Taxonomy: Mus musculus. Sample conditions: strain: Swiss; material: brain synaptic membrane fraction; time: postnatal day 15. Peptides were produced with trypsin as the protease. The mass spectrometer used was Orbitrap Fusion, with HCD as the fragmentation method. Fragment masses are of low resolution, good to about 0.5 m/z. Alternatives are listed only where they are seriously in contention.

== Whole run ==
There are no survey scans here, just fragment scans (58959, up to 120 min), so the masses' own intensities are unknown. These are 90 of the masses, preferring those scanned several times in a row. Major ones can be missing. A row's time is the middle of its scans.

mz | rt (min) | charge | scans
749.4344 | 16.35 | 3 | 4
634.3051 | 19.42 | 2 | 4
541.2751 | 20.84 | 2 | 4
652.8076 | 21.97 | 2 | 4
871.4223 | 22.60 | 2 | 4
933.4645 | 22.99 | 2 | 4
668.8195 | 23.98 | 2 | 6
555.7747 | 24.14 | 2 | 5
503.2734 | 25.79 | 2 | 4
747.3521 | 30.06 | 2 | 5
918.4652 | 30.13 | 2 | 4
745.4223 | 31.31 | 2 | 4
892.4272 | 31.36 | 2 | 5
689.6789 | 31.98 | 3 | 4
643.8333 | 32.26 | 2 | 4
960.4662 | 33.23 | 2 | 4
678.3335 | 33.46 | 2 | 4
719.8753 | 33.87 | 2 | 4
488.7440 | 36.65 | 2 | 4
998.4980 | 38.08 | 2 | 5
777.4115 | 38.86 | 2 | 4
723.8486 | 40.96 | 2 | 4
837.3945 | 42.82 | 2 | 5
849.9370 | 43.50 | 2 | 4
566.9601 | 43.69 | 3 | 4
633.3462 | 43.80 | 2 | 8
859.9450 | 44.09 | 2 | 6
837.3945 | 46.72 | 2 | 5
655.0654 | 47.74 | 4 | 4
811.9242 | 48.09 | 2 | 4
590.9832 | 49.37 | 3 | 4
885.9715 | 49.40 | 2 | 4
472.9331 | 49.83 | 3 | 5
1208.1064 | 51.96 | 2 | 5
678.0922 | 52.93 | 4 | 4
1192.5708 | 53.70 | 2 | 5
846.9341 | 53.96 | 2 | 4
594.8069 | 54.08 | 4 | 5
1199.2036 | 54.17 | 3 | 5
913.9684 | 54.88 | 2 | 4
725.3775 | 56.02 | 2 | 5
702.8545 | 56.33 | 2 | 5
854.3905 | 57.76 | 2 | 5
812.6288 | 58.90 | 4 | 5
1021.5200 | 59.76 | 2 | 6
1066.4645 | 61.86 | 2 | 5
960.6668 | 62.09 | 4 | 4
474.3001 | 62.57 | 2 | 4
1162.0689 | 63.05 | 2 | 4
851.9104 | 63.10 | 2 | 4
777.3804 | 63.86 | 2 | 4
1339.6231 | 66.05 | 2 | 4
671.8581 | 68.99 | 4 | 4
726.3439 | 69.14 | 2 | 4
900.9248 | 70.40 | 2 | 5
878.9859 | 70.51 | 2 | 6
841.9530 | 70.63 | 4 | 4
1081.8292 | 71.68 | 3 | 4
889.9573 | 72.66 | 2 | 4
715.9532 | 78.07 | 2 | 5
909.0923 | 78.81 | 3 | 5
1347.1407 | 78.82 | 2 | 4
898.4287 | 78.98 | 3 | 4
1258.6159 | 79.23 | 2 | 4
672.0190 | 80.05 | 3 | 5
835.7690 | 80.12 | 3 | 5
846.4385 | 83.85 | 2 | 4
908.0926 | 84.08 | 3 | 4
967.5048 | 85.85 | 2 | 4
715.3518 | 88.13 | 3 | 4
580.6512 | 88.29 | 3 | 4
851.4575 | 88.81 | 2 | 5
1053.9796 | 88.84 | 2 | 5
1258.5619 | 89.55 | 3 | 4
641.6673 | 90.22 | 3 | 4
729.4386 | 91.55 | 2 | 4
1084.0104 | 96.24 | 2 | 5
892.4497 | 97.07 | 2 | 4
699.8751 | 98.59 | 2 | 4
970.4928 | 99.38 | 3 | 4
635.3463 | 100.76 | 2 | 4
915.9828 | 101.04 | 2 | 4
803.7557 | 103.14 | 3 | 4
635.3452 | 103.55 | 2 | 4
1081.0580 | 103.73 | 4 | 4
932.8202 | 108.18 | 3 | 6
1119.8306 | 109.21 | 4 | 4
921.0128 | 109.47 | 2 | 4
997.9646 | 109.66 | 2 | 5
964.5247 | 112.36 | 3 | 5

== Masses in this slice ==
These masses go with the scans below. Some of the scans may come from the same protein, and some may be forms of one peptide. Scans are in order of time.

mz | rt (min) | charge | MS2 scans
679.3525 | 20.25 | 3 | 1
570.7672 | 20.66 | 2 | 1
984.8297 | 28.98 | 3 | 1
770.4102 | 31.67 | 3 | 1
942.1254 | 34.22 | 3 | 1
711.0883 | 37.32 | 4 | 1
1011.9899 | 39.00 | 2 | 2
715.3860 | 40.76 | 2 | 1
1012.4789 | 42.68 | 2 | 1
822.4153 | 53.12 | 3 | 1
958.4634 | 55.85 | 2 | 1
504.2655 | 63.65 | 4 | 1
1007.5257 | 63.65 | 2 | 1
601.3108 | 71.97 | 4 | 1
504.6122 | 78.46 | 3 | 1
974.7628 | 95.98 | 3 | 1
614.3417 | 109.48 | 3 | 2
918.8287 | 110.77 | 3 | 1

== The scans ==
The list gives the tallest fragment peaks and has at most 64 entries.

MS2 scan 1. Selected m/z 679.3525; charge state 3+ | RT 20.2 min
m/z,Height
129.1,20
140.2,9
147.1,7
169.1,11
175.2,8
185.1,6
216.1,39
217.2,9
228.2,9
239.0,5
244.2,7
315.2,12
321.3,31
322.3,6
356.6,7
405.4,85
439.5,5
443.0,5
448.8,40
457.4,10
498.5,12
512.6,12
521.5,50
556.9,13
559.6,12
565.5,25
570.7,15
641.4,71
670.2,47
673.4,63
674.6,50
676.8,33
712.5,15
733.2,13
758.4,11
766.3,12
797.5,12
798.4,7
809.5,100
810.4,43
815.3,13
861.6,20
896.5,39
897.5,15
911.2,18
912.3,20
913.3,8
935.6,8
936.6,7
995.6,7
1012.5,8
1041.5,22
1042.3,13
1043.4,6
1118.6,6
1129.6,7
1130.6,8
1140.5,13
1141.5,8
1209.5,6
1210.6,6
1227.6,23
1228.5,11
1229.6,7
Labelled peaks:
| m/z | ion |
|---|---|
| 809.5 | y8 |
| 405.4 | y8^2+ |
| 641.4 | y6 |
| 673.4 | precursor-H2O^3+ |
| 521.5 | b10^2+ |
| 810.4 | y8 iso1 |
| 448.8 | y9^2+ |
| 896.5 | y9 |
| 216.1 | b2 |
| 321.3 | y6^2+ |
| 1227.6 | b12 |
| 1041.5 | b10 |
| 129.1 | y1-H2O |
| 861.6 | y17^2+ |
| 911.2 | y18^2+ |
| 897.5 | y9 iso1 |
| 712.5 | y7 |
| 570.7 | b11^2+ |
| 733.2 | y15^2+ |
| 1042.3 | b10 iso1 |
| 815.3 | b8 |
| 1140.5 | b11 |
| 797.5 | y16^2+ or b8-H2O |
| 315.2 | b3 |
| 498.5 | y10^2+ |
| 1228.5 | b12 iso1 |
| 758.4 | b7 |
| 457.4 | y4 |
| 1141.5 | b11 iso1 |
| 147.1 | y1 |
| 995.6 | y10 |
| 1210.6 | b12-NH3 |
| 1209.5 | b12-H2O |
Shortlist:
  SQVKEGEGPEVSPAPSPGRK (near certain)
Source protein: G protein-regulated inducer of neurite outgrowth 3 (Gprin3, Q8BWS5)

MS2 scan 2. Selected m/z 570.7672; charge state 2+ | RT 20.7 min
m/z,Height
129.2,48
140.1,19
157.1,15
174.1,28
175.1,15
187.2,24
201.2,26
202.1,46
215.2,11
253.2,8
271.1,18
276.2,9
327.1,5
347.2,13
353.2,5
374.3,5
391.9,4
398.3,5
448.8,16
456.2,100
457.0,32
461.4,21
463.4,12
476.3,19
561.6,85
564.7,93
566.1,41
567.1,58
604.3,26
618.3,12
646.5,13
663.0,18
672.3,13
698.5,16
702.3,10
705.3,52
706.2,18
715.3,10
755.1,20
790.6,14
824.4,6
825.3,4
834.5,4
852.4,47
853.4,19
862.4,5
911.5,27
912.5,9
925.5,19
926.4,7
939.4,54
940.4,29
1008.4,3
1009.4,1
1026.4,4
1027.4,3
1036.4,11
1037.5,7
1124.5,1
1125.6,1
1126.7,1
Labelled peaks:
| m/z | ion |
|---|---|
| 561.6 | precursor-H2O^2+ |
| 939.4 | y8 |
| 705.3 | y6 |
| 852.4 | y7 |
| 202.1 | b2 |
| 940.4 | y8 iso1 |
| 174.1 | a2 |
| 604.3 | y5 |
| 461.4 | y8-H2O^2+ |
| 476.3 | y4 |
| 853.4 | y7 iso1 |
| 706.2 | y6 iso1 |
| 271.1 | b3-H2O |
| 175.1 | y1 |
| 157.1 | y1-H2O |
| 347.2 | y3 |
| 276.2 | y2 |
| 353.2 | y6^2+ |
| 1026.4 | y9 |
| 834.5 | y7-H2O |
| 1027.4 | y9 iso1 |
| 1008.4 | y9-H2O |
Shortlist:
  NSSFTQEATR (near certain)
Source protein: Tyrosine-protein phosphatase non-receptor type 4 (Ptpn4, Q9WU22)

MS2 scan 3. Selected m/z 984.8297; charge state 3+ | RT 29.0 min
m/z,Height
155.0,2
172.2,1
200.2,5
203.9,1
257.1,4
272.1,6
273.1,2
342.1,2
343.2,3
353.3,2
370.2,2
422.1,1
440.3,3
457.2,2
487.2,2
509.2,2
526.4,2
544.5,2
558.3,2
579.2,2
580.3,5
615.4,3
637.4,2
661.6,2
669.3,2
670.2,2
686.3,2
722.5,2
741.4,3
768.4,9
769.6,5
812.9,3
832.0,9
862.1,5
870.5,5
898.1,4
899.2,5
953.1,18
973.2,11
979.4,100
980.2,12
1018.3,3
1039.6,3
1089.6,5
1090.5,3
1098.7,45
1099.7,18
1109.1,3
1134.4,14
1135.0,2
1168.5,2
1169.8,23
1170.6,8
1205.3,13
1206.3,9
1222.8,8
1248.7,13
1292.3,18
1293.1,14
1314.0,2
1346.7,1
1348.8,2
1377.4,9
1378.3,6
Labelled peaks:
| m/z | ion |
|---|---|
| 1098.7 | y20^2+ |
| 1169.8 | y22^2+ |
| 1292.3 | y25^2+ |
| 1134.4 | y21^2+ |
| 1248.7 | y24^2+ |
| 1205.3 | y23^2+ |
| 1377.4 | y27^2+ |
| 832.0 | y15^2+ |
| 1222.8 | b25-H2O^2+ |
| 1089.6 | y20-H2O^2+ |
| 200.2 | b2 |
| 257.1 | b3 |
| 440.3 | b5-NH3 |
| 615.4 | b7 |
| 370.2 | b4 |
| 669.3 | b8-NH3 |
| 353.3 | b4-NH3 |
| 457.2 | b5 |
| 686.3 | b8 |
Shortlist:
  QAGLSSAAAPFSSDSPRPTHPSPQSSTRK (very likely)
Source protein: Calmodulin-regulated spectrin-associated protein 2 (Camsap2, Q8C1B1)

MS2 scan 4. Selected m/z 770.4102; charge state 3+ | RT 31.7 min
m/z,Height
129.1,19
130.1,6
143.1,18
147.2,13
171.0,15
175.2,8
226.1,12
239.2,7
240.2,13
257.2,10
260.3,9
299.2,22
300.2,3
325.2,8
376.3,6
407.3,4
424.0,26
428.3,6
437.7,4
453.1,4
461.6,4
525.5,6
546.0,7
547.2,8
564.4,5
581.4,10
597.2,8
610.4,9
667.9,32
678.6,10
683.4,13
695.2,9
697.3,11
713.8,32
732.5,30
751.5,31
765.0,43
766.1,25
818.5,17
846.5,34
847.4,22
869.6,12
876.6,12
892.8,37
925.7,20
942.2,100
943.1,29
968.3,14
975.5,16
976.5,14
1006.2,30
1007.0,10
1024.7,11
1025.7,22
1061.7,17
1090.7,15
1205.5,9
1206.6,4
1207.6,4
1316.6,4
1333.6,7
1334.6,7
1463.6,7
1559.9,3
Labelled peaks:
| m/z | ion |
|---|---|
| 942.2 | y17^2+ |
| 846.5 | y8 |
| 713.8 | y19^3+ |
| 751.5 | b7 |
| 732.5 | b13^2+ |
| 1006.2 | y18^2+ |
| 424.0 | y8^2+ |
| 1025.7 | b19^2+ |
| 847.4 | y8 iso1 |
| 299.2 | b3 |
| 129.1 | y1-H2O |
| 143.1 | a2 |
| 975.5 | y9 |
| 171.0 | b2 |
| 1090.7 | y10 |
| 147.2 | y1 |
| 1205.5 | y11 |
| 260.3 | y2 |
| 610.4 | b11^2+ |
| 547.2 | y5-H2O or b15-H2O^3+ |
| 1334.6 | b12 |
| 1333.6 | y12 |
| 546.0 | y10^2+ |
| 1463.6 | b13 |
| 376.3 | b7^2+ |
| 1206.6 | y11 iso1 |
| 407.3 | y3 |
Shortlist:
  AVQKPVQPKQDDEPPSSAFIK (near certain)
Source protein: Small ribosomal subunit protein uS15m (Mrps15, Q9DC71)

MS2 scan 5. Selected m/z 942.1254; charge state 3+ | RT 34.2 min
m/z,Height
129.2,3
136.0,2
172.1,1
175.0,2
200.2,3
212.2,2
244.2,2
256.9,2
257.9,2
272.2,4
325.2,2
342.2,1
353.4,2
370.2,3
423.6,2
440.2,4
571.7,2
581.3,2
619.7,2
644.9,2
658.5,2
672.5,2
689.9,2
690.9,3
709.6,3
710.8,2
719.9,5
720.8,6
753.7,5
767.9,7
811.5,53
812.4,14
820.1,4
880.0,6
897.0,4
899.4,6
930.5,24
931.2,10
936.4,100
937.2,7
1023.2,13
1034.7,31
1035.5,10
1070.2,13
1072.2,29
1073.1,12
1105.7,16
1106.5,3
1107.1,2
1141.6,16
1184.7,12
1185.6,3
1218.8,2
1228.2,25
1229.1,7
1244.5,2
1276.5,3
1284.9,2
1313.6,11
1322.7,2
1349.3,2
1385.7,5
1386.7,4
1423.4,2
Compared with scan 3, the neutral mass is about 128.11 Da lighter. Shared peaks include that scan's b2 and b4. Moved by the same mass, divided by the ion's charge: that scan's y15^2+ to 767.9 (y14^2+ here), y20^2+ to 1034.7 (y19^2+ here), y21^2+ to 1070.2 (y20^2+ here), y22^2+ to 1105.7 (y21^2+ here), y24^2+ to 1184.7 (y23^2+ here).
Labelled peaks:
| m/z | ion |
|---|---|
| 936.4 | precursor-H2O^3+ |
| 1034.7 | y19^2+ |
| 1228.2 | y24^2+ |
| 1105.7 | y21^2+ |
| 1070.2 | y20^2+ |
| 1023.2 | b21-H2O^2+ |
| 1184.7 | y23^2+ |
| 1313.6 | y26^2+ |
| 767.9 | y14^2+ |
| 440.2 | b5-NH3 |
| 370.2 | b4 |
| 200.2 | b2 |
| 1284.9 | y25^2+ |
Shortlist:
  QAGLSSAAAPFSSDSPRPTHPSPQSSTR (very likely)
Source protein: Calmodulin-regulated spectrin-associated protein 2 (Camsap2, Q8C1B1)

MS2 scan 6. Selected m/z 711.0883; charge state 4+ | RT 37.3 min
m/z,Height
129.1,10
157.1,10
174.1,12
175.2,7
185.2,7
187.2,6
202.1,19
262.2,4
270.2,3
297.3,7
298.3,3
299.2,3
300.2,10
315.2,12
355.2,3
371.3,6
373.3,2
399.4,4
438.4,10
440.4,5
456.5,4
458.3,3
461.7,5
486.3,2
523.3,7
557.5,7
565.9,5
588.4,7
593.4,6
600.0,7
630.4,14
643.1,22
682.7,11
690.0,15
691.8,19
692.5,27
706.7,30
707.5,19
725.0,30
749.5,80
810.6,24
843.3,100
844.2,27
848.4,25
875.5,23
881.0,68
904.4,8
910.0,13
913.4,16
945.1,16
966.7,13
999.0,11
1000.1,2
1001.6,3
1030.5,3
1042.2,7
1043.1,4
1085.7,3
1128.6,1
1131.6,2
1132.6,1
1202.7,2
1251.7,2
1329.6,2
Labelled peaks:
| m/z | ion |
|---|---|
| 843.3 | y22^3+ |
| 881.0 | y23^3+ |
| 706.7 | precursor-H2O^4+ |
| 848.4 | y23-H3PO4^3+ |
| 875.5 | y8 |
| 643.1 | y12-H3PO4^2+ |
| 691.8 | y12^2+ |
| 202.1 | b2 |
| 630.4 | b11^2+ |
| 910.0 | y24^3+ |
| 174.1 | a2 |
| 315.2 | b3 |
| 438.4 | y8^2+ |
| 297.3 | b3-H2O |
| 600.0 | y10^2+ |
| 523.3 | y4 |
| 185.2 | b2-NH3 |
| 461.7 | y12^3+ |
| 262.2 | y4^2+ |
| 1030.5 | b9 |
| 1329.6 | b12-NH3 |
| 1131.6 | b10 |
| 1132.6 | b10 iso1 |
Shortlist:
  NSLSDDRLETQSLPSRS(+79.97)PPGTPNHR (very likely)
  NSLSDDRLETQSLPS(+79.97)RSPPGTPNHR (long shot)
Source protein: Tyrosine-protein phosphatase non-receptor type 4 (Ptpn4, Q9WU22)

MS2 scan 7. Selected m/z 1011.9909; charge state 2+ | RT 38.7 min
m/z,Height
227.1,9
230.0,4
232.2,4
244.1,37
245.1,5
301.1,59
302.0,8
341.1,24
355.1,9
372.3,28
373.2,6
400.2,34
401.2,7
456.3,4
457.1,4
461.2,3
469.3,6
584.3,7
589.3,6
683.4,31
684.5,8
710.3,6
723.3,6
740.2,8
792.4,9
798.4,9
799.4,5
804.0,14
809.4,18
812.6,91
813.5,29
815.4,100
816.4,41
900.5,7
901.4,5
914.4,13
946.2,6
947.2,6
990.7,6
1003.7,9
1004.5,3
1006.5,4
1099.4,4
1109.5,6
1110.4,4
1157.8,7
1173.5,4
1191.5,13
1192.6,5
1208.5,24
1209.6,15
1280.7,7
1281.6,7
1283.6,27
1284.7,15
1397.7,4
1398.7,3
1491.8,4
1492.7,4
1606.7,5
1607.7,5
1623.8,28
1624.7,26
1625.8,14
Labelled peaks:
| m/z | ion |
|---|---|
| 815.4 | y7 |
| 812.6 | y15^2+ |
| 301.1 | b3 |
| 816.4 | y7 iso1 |
| 244.1 | b2 |
| 400.2 | b4 |
| 372.3 | a4 |
| 1623.8 | y15 |
| 1283.6 | y12 |
| 1624.7 | y15 iso1 |
| 1208.5 | b12 |
| 809.4 | a8 |
| 1209.6 | b12 iso1 |
| 1284.7 | y12 iso1 |
| 1191.5 | b12-NH3 |
| 914.4 | y8 |
| 798.4 | y7-NH3 |
| 227.1 | b2-NH3 |
| 740.2 | b7 |
| 401.2 | b4 iso1 |
| 469.3 | a5 |
| 589.3 | y5 |
| 723.3 | b7-NH3 |
| 1109.5 | b11 |
| 1192.6 | b12-NH3 iso1 |
| 1607.7 | y15-NH3 iso1 |
| 799.4 | y7-NH3 iso1 |
| 1606.7 | y15-NH3 |
| 1110.4 | b11 iso1 |
| 1099.4 | y10 |
| 1397.7 | y13 |
| 232.2 | y2 |
| 1398.7 | y13 iso1 |
| 461.2 | y4 |
Shortlist:
  NEGVPENPSNAVPEKTQVN (near certain)
Source protein: Small ribosomal subunit protein uS15m (Mrps15, Q9DC71)

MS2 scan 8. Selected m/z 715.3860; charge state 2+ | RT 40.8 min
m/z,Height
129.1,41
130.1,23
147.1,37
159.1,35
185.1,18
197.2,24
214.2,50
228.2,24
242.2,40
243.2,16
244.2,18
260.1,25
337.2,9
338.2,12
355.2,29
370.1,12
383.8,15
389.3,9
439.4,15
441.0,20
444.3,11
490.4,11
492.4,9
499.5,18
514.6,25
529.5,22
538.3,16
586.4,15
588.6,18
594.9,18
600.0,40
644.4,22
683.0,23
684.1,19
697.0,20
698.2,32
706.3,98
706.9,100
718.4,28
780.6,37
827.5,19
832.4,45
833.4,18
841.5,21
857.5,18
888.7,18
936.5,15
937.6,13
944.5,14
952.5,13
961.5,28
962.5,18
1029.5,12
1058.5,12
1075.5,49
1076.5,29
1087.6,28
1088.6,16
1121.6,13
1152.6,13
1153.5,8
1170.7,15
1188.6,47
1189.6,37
Labelled peaks:
| m/z | ion |
|---|---|
| 706.3 | precursor-H2O^2+ |
| 214.2 | a2 |
| 1075.5 | y10 |
| 1188.6 | y11 |
| 832.4 | y8 |
| 129.1 | y1-H2O |
| 242.2 | b2 or y2-H2O |
| 147.1 | y1 |
| 1189.6 | y11 iso1 |
| 1076.5 | y10 iso1 |
| 355.2 | b3 |
| 961.5 | y9 |
| 718.4 | y7 |
| 260.1 | y2 |
| 833.4 | y8 iso1 |
| 594.9 | y11^2+ |
| 962.5 | y9 iso1 |
| 538.3 | y10^2+ |
| 1170.7 | b11 or y11-H2O |
| 944.5 | y9-NH3 |
| 1152.6 | b11-H2O |
| 338.2 | b3-NH3 |
| 1058.5 | y10-NH3 |
| 337.2 | b3-H2O |
Shortlist:
  QLLNENSNSGIIK (near certain)
Source protein: Adenylate cyclase type 8 (Adcy8, P97490)

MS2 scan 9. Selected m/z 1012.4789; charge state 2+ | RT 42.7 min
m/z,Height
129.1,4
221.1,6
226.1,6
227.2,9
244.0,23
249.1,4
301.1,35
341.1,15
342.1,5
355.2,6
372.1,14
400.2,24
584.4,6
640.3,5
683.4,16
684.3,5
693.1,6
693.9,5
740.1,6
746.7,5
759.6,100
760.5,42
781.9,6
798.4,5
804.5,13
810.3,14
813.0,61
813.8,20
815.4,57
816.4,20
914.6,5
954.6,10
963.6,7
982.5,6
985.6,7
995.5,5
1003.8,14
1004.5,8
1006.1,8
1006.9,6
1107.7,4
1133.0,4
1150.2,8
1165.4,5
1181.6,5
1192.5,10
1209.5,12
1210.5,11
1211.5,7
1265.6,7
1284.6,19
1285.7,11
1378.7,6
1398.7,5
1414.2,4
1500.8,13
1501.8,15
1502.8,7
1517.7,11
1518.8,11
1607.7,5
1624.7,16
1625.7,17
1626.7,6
Against scan 7, this peptide measures about 0.98 Da heavier. Shared peaks include scan 7's b2, b3, b4, y7, y8 and y15^2+.
Labelled peaks:
| m/z | ion |
|---|---|
| 813.0 | y15^2+ |
| 815.4 | y7 |
| 301.1 | b3 |
| 400.2 | b4 |
| 244.0 | b2 |
| 816.4 | y7 iso1 |
| 1284.6 | y12 |
| 1625.7 | y15 iso1 |
| 1624.7 | y15 |
| 1003.8 | precursor-H2O^2+ |
| 372.1 | a4 |
| 1209.5 | b12 |
| 1285.7 | y12 iso1 |
| 1210.5 | b12 iso1 |
| 1192.5 | b12-NH3 |
| 985.6 | y9 |
| 226.1 | b2-H2O |
| 914.6 | y8 |
| 1398.7 | y13 |
| 798.4 | y7-NH3 |
| 1607.7 | y15-NH3 |
Shortlist:
  NEGVPENPSN(+0.98)AVPEKTQVN (very likely)
Source protein: Small ribosomal subunit protein uS15m (Mrps15, Q9DC71)

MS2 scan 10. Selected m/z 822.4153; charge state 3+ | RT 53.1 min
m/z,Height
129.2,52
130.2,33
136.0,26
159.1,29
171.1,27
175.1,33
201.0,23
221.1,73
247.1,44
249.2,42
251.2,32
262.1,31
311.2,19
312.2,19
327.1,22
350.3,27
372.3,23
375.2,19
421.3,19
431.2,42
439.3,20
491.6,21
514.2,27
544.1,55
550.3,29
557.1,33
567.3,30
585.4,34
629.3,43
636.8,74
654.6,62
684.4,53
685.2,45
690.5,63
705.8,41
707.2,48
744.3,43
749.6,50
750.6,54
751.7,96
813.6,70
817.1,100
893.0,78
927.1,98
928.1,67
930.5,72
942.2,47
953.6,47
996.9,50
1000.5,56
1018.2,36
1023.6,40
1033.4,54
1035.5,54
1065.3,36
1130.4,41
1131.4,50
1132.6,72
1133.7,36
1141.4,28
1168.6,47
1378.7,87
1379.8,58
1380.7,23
Labelled peaks:
| m/z | ion |
|---|---|
| 1000.5 | b9 |
| 544.1 | y5 |
| 749.6 | b14^2+ |
| 707.2 | y6 |
| 1168.6 | y10 or b11 |
| 431.2 | y4 |
| 1018.2 | b18^2+ |
| 175.1 | y1 |
| 251.2 | b2 |
| 159.1 | y3^2+ |
| 136.0 | Imm-Y |
| 372.3 | b6^2+ |
| 491.6 | b9-H2O^2+ |
Shortlist:
  LHQQHVGLSPAEAEFNYLNAAR (near certain)
Source protein: Tyrosine-protein phosphatase non-receptor type 4 (Ptpn4, Q9WU22)

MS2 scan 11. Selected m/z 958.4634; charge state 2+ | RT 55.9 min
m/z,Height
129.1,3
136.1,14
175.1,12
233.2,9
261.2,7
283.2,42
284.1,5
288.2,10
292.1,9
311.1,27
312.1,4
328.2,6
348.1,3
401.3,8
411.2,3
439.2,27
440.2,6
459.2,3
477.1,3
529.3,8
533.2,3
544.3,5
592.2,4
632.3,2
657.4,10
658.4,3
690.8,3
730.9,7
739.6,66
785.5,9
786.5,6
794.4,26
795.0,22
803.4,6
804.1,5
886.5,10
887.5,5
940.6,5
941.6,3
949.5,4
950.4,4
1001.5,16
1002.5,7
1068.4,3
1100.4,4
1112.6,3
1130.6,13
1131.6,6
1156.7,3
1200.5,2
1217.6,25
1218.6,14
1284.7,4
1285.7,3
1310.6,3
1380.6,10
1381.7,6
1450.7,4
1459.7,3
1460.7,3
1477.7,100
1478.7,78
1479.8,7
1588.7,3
Labelled peaks:
| m/z | ion |
|---|---|
| 1477.7 | y12 |
| 1478.7 | y12 iso1 |
| 739.6 | y12^2+ |
| 283.2 | a2 |
| 311.1 | b2 |
| 439.2 | b3 |
| 794.4 | y13-H2O^2+ |
| 1217.6 | y10 |
| 1001.5 | y8 |
| 136.1 | Imm-Y |
| 1218.6 | y10 iso1 |
| 1130.6 | y9 |
| 175.1 | y1 |
| 886.5 | y7 |
| 288.2 | y2 |
| 1380.6 | y11 |
| 657.4 | y5 |
| 785.5 | y6 |
| 529.3 | y4 |
| 401.3 | y3 |
| 1002.5 | y8 iso1 |
| 1381.7 | y11 iso1 |
| 440.2 | b3 iso1 |
| 803.4 | y13^2+ |
| 887.5 | y7 iso1 |
| 949.5 | precursor-H2O^2+ |
| 1459.7 | y12-H2O |
| 690.8 | y11^2+ |
| 1588.7 | y13-NH3 |
| 658.4 | y5 iso1 |
| 1112.6 | y9-H2O |
| 411.2 | a3 |
Shortlist:
  FYQPYSEDTQQQIIR (near certain)
Source protein: AP-3 complex subunit sigma-1 (Ap3s1, Q9DCR2)

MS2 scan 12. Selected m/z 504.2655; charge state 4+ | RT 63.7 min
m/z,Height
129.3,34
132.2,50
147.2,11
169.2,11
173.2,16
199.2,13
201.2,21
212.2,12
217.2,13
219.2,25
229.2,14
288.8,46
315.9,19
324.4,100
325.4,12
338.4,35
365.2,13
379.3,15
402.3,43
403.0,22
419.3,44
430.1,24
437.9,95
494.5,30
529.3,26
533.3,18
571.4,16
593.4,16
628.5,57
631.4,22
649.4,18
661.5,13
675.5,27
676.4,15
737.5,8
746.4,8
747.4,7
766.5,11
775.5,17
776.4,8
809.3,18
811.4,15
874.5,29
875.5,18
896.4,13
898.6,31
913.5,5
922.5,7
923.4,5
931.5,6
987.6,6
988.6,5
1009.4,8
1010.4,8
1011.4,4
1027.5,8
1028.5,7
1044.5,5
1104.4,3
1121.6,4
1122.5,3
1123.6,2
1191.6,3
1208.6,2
Labelled peaks:
| m/z | ion |
|---|---|
| 437.9 | b8^2+ |
| 628.5 | b17^3+ |
| 132.2 | y1 |
| 288.8 | b5^2+ |
| 402.3 | b7^2+ or b11^3+ |
| 338.4 | b6^2+ |
| 898.6 | b16^2+ |
| 494.5 | b9^2+ |
| 874.5 | b8 |
| 675.5 | b6 |
| 219.2 | y2 |
| 201.2 | y2-H2O |
| 875.5 | b8 iso1 |
| 775.5 | b14^2+ or a7 |
| 811.4 | y7 |
| 676.4 | b6 iso1 |
| 661.5 | y12-H2O^2+ |
| 365.2 | b3 |
| 766.5 | b14-H2O^2+ |
| 1027.5 | y9 |
| 922.5 | y8-H2O |
| 1028.5 | y9 iso1 |
| 987.6 | b9 |
Shortlist:
  KHVNPVQALSEFKAMDSI (near certain)
Source protein: Catenin alpha-1 (Ctnna1, P26231)

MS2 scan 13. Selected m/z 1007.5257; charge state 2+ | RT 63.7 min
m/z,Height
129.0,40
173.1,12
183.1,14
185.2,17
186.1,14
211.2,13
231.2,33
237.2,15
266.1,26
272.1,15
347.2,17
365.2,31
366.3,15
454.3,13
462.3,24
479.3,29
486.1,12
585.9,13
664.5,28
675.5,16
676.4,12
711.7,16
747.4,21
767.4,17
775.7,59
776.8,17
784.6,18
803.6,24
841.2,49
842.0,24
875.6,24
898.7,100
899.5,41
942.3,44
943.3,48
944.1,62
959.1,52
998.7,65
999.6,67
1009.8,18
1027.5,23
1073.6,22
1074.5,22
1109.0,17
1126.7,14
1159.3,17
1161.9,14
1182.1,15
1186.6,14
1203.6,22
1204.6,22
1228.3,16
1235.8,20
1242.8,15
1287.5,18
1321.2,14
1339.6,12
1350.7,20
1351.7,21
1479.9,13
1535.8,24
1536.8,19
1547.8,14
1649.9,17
Same neutral mass as scan 12, in a different charge state and at about the same time. Recurring here: that scan's b3, b6, b16^2+ and y9.
Labelled peaks:
| m/z | ion |
|---|---|
| 898.7 | b16^2+ |
| 998.7 | precursor-H2O^2+ |
| 775.7 | b14^2+ |
| 841.2 | b15^2+ |
| 943.3 | y17^2+ |
| 942.3 | b17^2+ |
| 365.2 | b3 |
| 479.3 | b4 |
| 664.5 | y6 |
| 266.1 | b2 |
| 462.3 | b4-NH3 |
| 1535.8 | y14 |
| 803.6 | b7 |
| 1027.5 | y9 |
| 1203.6 | b11 |
| 1351.7 | b12 iso1 |
| 1350.7 | b12 |
| 1536.8 | y14 iso1 |
| 1649.9 | y15 |
| 347.2 | b3-H2O |
| 675.5 | b6 |
| 1186.6 | b11-NH3 |
| 1339.6 | y12 |
Shortlist:
  KHVNPVQALSEFKAMDSI (near certain)
Source protein: Catenin alpha-1 (Ctnna1, P26231)

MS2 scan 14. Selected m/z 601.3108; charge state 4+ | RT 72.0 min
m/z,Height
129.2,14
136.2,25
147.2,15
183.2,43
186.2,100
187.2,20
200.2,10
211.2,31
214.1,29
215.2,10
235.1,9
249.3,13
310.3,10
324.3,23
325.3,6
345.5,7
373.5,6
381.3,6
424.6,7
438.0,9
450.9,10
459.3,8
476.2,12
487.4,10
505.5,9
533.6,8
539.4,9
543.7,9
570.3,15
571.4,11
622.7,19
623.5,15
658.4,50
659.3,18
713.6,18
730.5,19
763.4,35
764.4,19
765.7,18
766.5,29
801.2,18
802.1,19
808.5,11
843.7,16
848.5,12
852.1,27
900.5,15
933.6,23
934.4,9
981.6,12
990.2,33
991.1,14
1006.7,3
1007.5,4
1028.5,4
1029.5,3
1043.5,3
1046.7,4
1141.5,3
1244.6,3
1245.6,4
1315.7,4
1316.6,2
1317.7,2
Labelled peaks:
| m/z | ion |
|---|---|
| 186.2 | a2 |
| 658.4 | y12^2+ |
| 763.4 | y7 |
| 990.2 | y18^2+ |
| 214.1 | b2 |
| 852.1 | y16^2+ |
| 136.2 | Imm-Y |
| 933.6 | y17^2+ |
| 764.4 | y7 iso1 |
| 730.5 | y20^3+ |
| 801.2 | y15^2+ or b7 |
| 713.6 | y13-H2O^2+ |
| 765.7 | y14^2+ |
| 147.2 | y1 |
| 900.5 | y8 |
| 129.2 | y1-H2O |
| 450.9 | y8^2+ |
| 310.3 | y2 |
| 381.3 | y3 |
| 1028.5 | y9 |
| 1046.7 | y19^2+ |
| 1315.7 | y12 |
| 1029.5 | y9 iso1 |
| 1244.6 | y11 |
| 1141.5 | y10 |
| 1316.6 | y12 iso1 |
Shortlist:
  NVPILYTASQACLQHPDVAAYK (near certain)
Source protein: Catenin alpha-1 (Ctnna1, P26231)

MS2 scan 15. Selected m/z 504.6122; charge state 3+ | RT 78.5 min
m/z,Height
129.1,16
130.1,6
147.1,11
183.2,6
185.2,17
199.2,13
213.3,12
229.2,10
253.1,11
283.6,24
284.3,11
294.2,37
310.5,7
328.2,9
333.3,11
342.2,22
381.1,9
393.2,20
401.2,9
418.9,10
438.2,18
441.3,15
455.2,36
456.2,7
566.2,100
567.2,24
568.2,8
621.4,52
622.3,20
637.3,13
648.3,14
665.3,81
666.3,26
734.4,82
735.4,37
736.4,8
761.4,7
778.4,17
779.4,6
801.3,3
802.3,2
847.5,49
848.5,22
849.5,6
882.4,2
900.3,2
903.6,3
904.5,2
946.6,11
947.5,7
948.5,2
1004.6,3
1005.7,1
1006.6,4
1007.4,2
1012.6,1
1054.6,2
Labelled peaks:
| m/z | ion |
|---|---|
| 566.2 | b5 |
| 734.4 | y6 |
| 665.3 | b6 |
| 621.4 | y5 |
| 847.5 | y7 |
| 294.2 | y2 |
| 735.4 | y6 iso1 |
| 666.3 | b6 iso1 |
| 567.2 | b5 iso1 |
| 283.6 | b5^2+ |
| 848.5 | y7 iso1 |
| 622.3 | y5 iso1 |
| 393.2 | y3 |
| 438.2 | b4 |
| 778.4 | b7 |
| 129.1 | y1-H2O |
| 648.3 | b6-NH3 |
| 147.1 | y1 |
| 946.6 | y8 |
| 333.3 | b6^2+ |
| 253.1 | b2 |
| 381.1 | b3 |
| 947.5 | y8 iso1 |
| 761.4 | b7-NH3 |
| 779.4 | b7 iso1 |
| 1006.6 | b9 |
| 1007.4 | b9 iso1 |
Shortlist:
  HDQGQVLLDIVFK (near certain)
Source protein: Tyrosine-protein phosphatase non-receptor type 4 (Ptpn4, Q9WU22)

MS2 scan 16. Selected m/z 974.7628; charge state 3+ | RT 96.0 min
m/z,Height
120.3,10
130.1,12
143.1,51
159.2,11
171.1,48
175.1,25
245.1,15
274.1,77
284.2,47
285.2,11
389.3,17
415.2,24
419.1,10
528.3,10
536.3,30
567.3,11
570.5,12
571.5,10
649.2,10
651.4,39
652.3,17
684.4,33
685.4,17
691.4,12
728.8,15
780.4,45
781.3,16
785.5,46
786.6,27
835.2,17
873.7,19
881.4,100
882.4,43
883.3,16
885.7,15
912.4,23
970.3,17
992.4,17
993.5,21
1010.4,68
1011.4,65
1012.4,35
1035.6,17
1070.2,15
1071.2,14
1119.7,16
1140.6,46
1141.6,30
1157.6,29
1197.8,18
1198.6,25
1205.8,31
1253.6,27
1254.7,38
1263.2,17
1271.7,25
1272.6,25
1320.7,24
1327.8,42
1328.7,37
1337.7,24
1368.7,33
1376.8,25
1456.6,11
Labelled peaks:
| m/z | ion |
|---|---|
| 881.4 | y7 |
| 274.1 | y2 |
| 1010.4 | y8 |
| 143.1 | a2 |
| 171.1 | b2 |
| 284.2 | b3 |
| 785.5 | b7 |
| 1140.6 | b10 |
| 780.4 | y6 |
| 882.4 | y7 iso1 |
| 1327.8 | y22-H3PO4^2+ |
| 651.4 | y5 |
| 1254.7 | y20^2+ |
| 684.4 | b6 |
| 1368.7 | b12 |
| 1205.8 | y20-H3PO4^2+ |
| 536.3 | y4 |
| 1141.6 | b10 iso1 |
| 1157.6 | y9 |
| 786.6 | b7 iso1 |
| 1253.6 | b11 |
| 1272.6 | y10 |
| 175.1 | y1 |
| 1376.8 | y22^2+ |
| 415.2 | b4 |
| 993.5 | b9-H2O or y8-NH3 |
| 1197.8 | y19^2+ |
| 389.3 | y3 |
| 835.2 | y13^2+ |
| 992.4 | y8-H2O |
| 652.3 | y5 iso1 |
| 685.4 | b6 iso1 |
| 1119.7 | y18^2+ |
| 781.3 | y6 iso1 |
| 728.8 | y12-H3PO4^2+ |
| 1456.6 | y12-H3PO4 |
| 528.3 | b5 |
Shortlist:
  AVLMIRTPEELDDS(+79.97)DFETEDFDVR (very likely)
Source protein: Catenin alpha-1 (Ctnna1, P26231)

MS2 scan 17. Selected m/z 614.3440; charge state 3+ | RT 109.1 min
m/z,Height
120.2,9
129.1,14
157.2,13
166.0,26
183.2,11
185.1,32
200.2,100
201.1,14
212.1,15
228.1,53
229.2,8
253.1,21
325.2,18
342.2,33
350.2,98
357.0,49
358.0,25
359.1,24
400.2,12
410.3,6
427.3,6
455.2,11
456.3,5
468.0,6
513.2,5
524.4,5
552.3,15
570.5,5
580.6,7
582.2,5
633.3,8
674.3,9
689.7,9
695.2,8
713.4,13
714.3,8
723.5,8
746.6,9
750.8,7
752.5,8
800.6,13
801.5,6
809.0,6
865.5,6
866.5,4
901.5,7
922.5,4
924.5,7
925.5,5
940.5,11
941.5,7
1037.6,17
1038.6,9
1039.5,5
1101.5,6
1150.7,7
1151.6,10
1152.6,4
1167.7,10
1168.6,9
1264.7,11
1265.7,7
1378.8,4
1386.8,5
Labelled peaks:
| m/z | ion |
|---|---|
| 200.2 | a2 |
| 350.2 | y3 |
| 228.1 | b2 |
| 342.2 | b3 |
| 166.0 | y1 |
| 253.1 | y2 |
| 325.2 | b3-NH3 |
| 940.5 | b9 |
| 1264.7 | b12 |
| 455.2 | b4 |
| 1167.7 | b11 |
| 689.7 | b13^2+ |
| 120.2 | Imm-F |
| 1168.6 | b11 iso1 |
| 674.3 | y6 |
| 746.6 | b14^2+ |
| 633.3 | b12^2+ |
| 941.5 | b9 iso1 |
| 1265.7 | b12 iso1 |
| 1150.7 | b11-NH3 |
| 901.5 | y8 |
| 427.3 | a4 |
| 1101.5 | y10 |
| 1386.8 | y13 |
| 922.5 | b9-H2O |
| 1378.8 | b13 |
Shortlist:
  NINIGDISIKVPNLPSF (near certain)
Source protein: AP-3 complex subunit sigma-1 (Ap3s1, Q9DCR2)

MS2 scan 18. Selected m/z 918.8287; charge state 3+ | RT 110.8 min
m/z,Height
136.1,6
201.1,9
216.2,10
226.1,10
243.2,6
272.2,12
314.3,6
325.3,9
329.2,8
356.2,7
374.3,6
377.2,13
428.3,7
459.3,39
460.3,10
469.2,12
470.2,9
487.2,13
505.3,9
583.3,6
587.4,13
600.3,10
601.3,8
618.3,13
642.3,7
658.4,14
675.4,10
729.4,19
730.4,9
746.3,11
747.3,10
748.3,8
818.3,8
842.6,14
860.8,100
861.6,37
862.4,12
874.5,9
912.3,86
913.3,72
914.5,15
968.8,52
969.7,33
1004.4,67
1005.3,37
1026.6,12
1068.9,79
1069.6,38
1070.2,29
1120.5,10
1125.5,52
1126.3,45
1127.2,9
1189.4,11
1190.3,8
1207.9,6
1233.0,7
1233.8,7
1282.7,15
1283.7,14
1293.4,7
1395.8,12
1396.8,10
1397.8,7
Labelled peaks:
| m/z | ion |
|---|---|
| 860.8 | y17^2+ |
| 912.3 | y18^2+ |
| 1068.9 | y21^2+ |
| 1004.4 | y20^2+ |
| 968.8 | y19^2+ |
| 1125.5 | y22^2+ |
| 459.3 | y4 |
| 729.4 | y7 |
| 1282.7 | y13 |
| 842.6 | y8 |
| 1283.7 | y13 iso1 |
| 658.4 | y6 |
| 487.2 | b5-H2O |
| 618.3 | b6 |
| 587.4 | y5 |
| 377.2 | b4 |
| 1026.6 | y10 |
| 1395.8 | y14 |
| 272.2 | b3-H2O |
| 1189.4 | y23^2+ |
| 460.3 | y4 iso1 |
| 1396.8 | y14 iso1 |
| 600.3 | b6-H2O |
| 216.2 | y2-H2O |
| 730.4 | y7 iso1 |
| 505.3 | b5 |
| 201.1 | b2-H2O |
| 818.3 | b8 |
| 428.3 | y13^3+ |
| 1233.0 | y24^2+ |
| 642.3 | y13^2+ |
| 374.3 | b7^2+ |
Shortlist:
  MSASQLEALCPQVINAALALAAKPQSK at M+1 (near certain)
Source protein: Catenin alpha-1 (Ctnna1, P26231)

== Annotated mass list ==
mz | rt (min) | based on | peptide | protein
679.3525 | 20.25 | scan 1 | SQVKEGEGPEVSPAPSPGRK | Gprin3
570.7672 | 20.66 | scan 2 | NSSFTQEATR | Ptpn4
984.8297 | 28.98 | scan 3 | QAGLSSAAAPFSSDSPRPTHPSPQSSTRK | Camsap2
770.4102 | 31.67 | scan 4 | AVQKPVQPKQDDEPPSSAFIK | Mrps15
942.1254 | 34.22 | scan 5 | QAGLSSAAAPFSSDSPRPTHPSPQSSTR | Camsap2
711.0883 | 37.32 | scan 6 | NSLSDDRLETQSLPSRS(+79.97)PPGTPNHR (site uncertain) | Ptpn4
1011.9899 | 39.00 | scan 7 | NEGVPENPSNAVPEKTQVN | Mrps15
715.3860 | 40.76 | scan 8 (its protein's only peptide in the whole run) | QLLNENSNSGIIK | Adcy8 (rests on one peptide)
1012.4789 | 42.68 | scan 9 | NEGVPENPSN(+0.98)AVPEKTQVN | Mrps15
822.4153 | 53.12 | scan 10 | LHQQHVGLSPAEAEFNYLNAAR | Ptpn4
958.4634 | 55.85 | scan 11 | FYQPYSEDTQQQIIR | Ap3s1
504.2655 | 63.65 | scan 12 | KHVNPVQALSEFKAMDSI | Ctnna1
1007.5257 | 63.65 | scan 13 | KHVNPVQALSEFKAMDSI | Ctnna1
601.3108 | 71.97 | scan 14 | NVPILYTASQACLQHPDVAAYK | Ctnna1
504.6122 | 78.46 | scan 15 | HDQGQVLLDIVFK | Ptpn4
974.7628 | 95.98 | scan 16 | AVLMIRTPEELDDS(+79.97)DFETEDFDVR | Ctnna1
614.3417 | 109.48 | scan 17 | NINIGDISIKVPNLPSF | Ap3s1
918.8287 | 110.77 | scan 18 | MSASQLEALCPQVINAALALAAKPQSK at M+1 | Ctnna1

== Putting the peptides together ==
- Scans 2, 6, 10 and 15: 4 peptides of Tyrosine-protein phosphatase non-receptor type 4 (Ptpn4, Q9WU22). These scans cover residues 48-60, 191-212 and 376-410 of its 926 residues.
- Scans 3 and 5: 2 peptides of Calmodulin-regulated spectrin-associated protein 2 (Camsap2, Q8C1B1). These scans cover residues 922-950 of its 1461 residues.
- Scans 4, 7 and 9: 2 peptides of Small ribosomal subunit protein uS15m (Mrps15, Q9DC71). These scans cover residues 54-74 and 240-258 of its 258 residues.
- Scans 11 and 17: 2 peptides of AP-3 complex subunit sigma-1 (Ap3s1, Q9DCR2). These scans cover residues 19-33 and 176-192 of its 193 residues.
- Scans 12, 13, 14, 16 and 18: 4 peptides of Catenin alpha-1 (Ctnna1, P26231). These scans cover residues 217-238, 452-478, 628-651 and 889-906 of its 906 residues.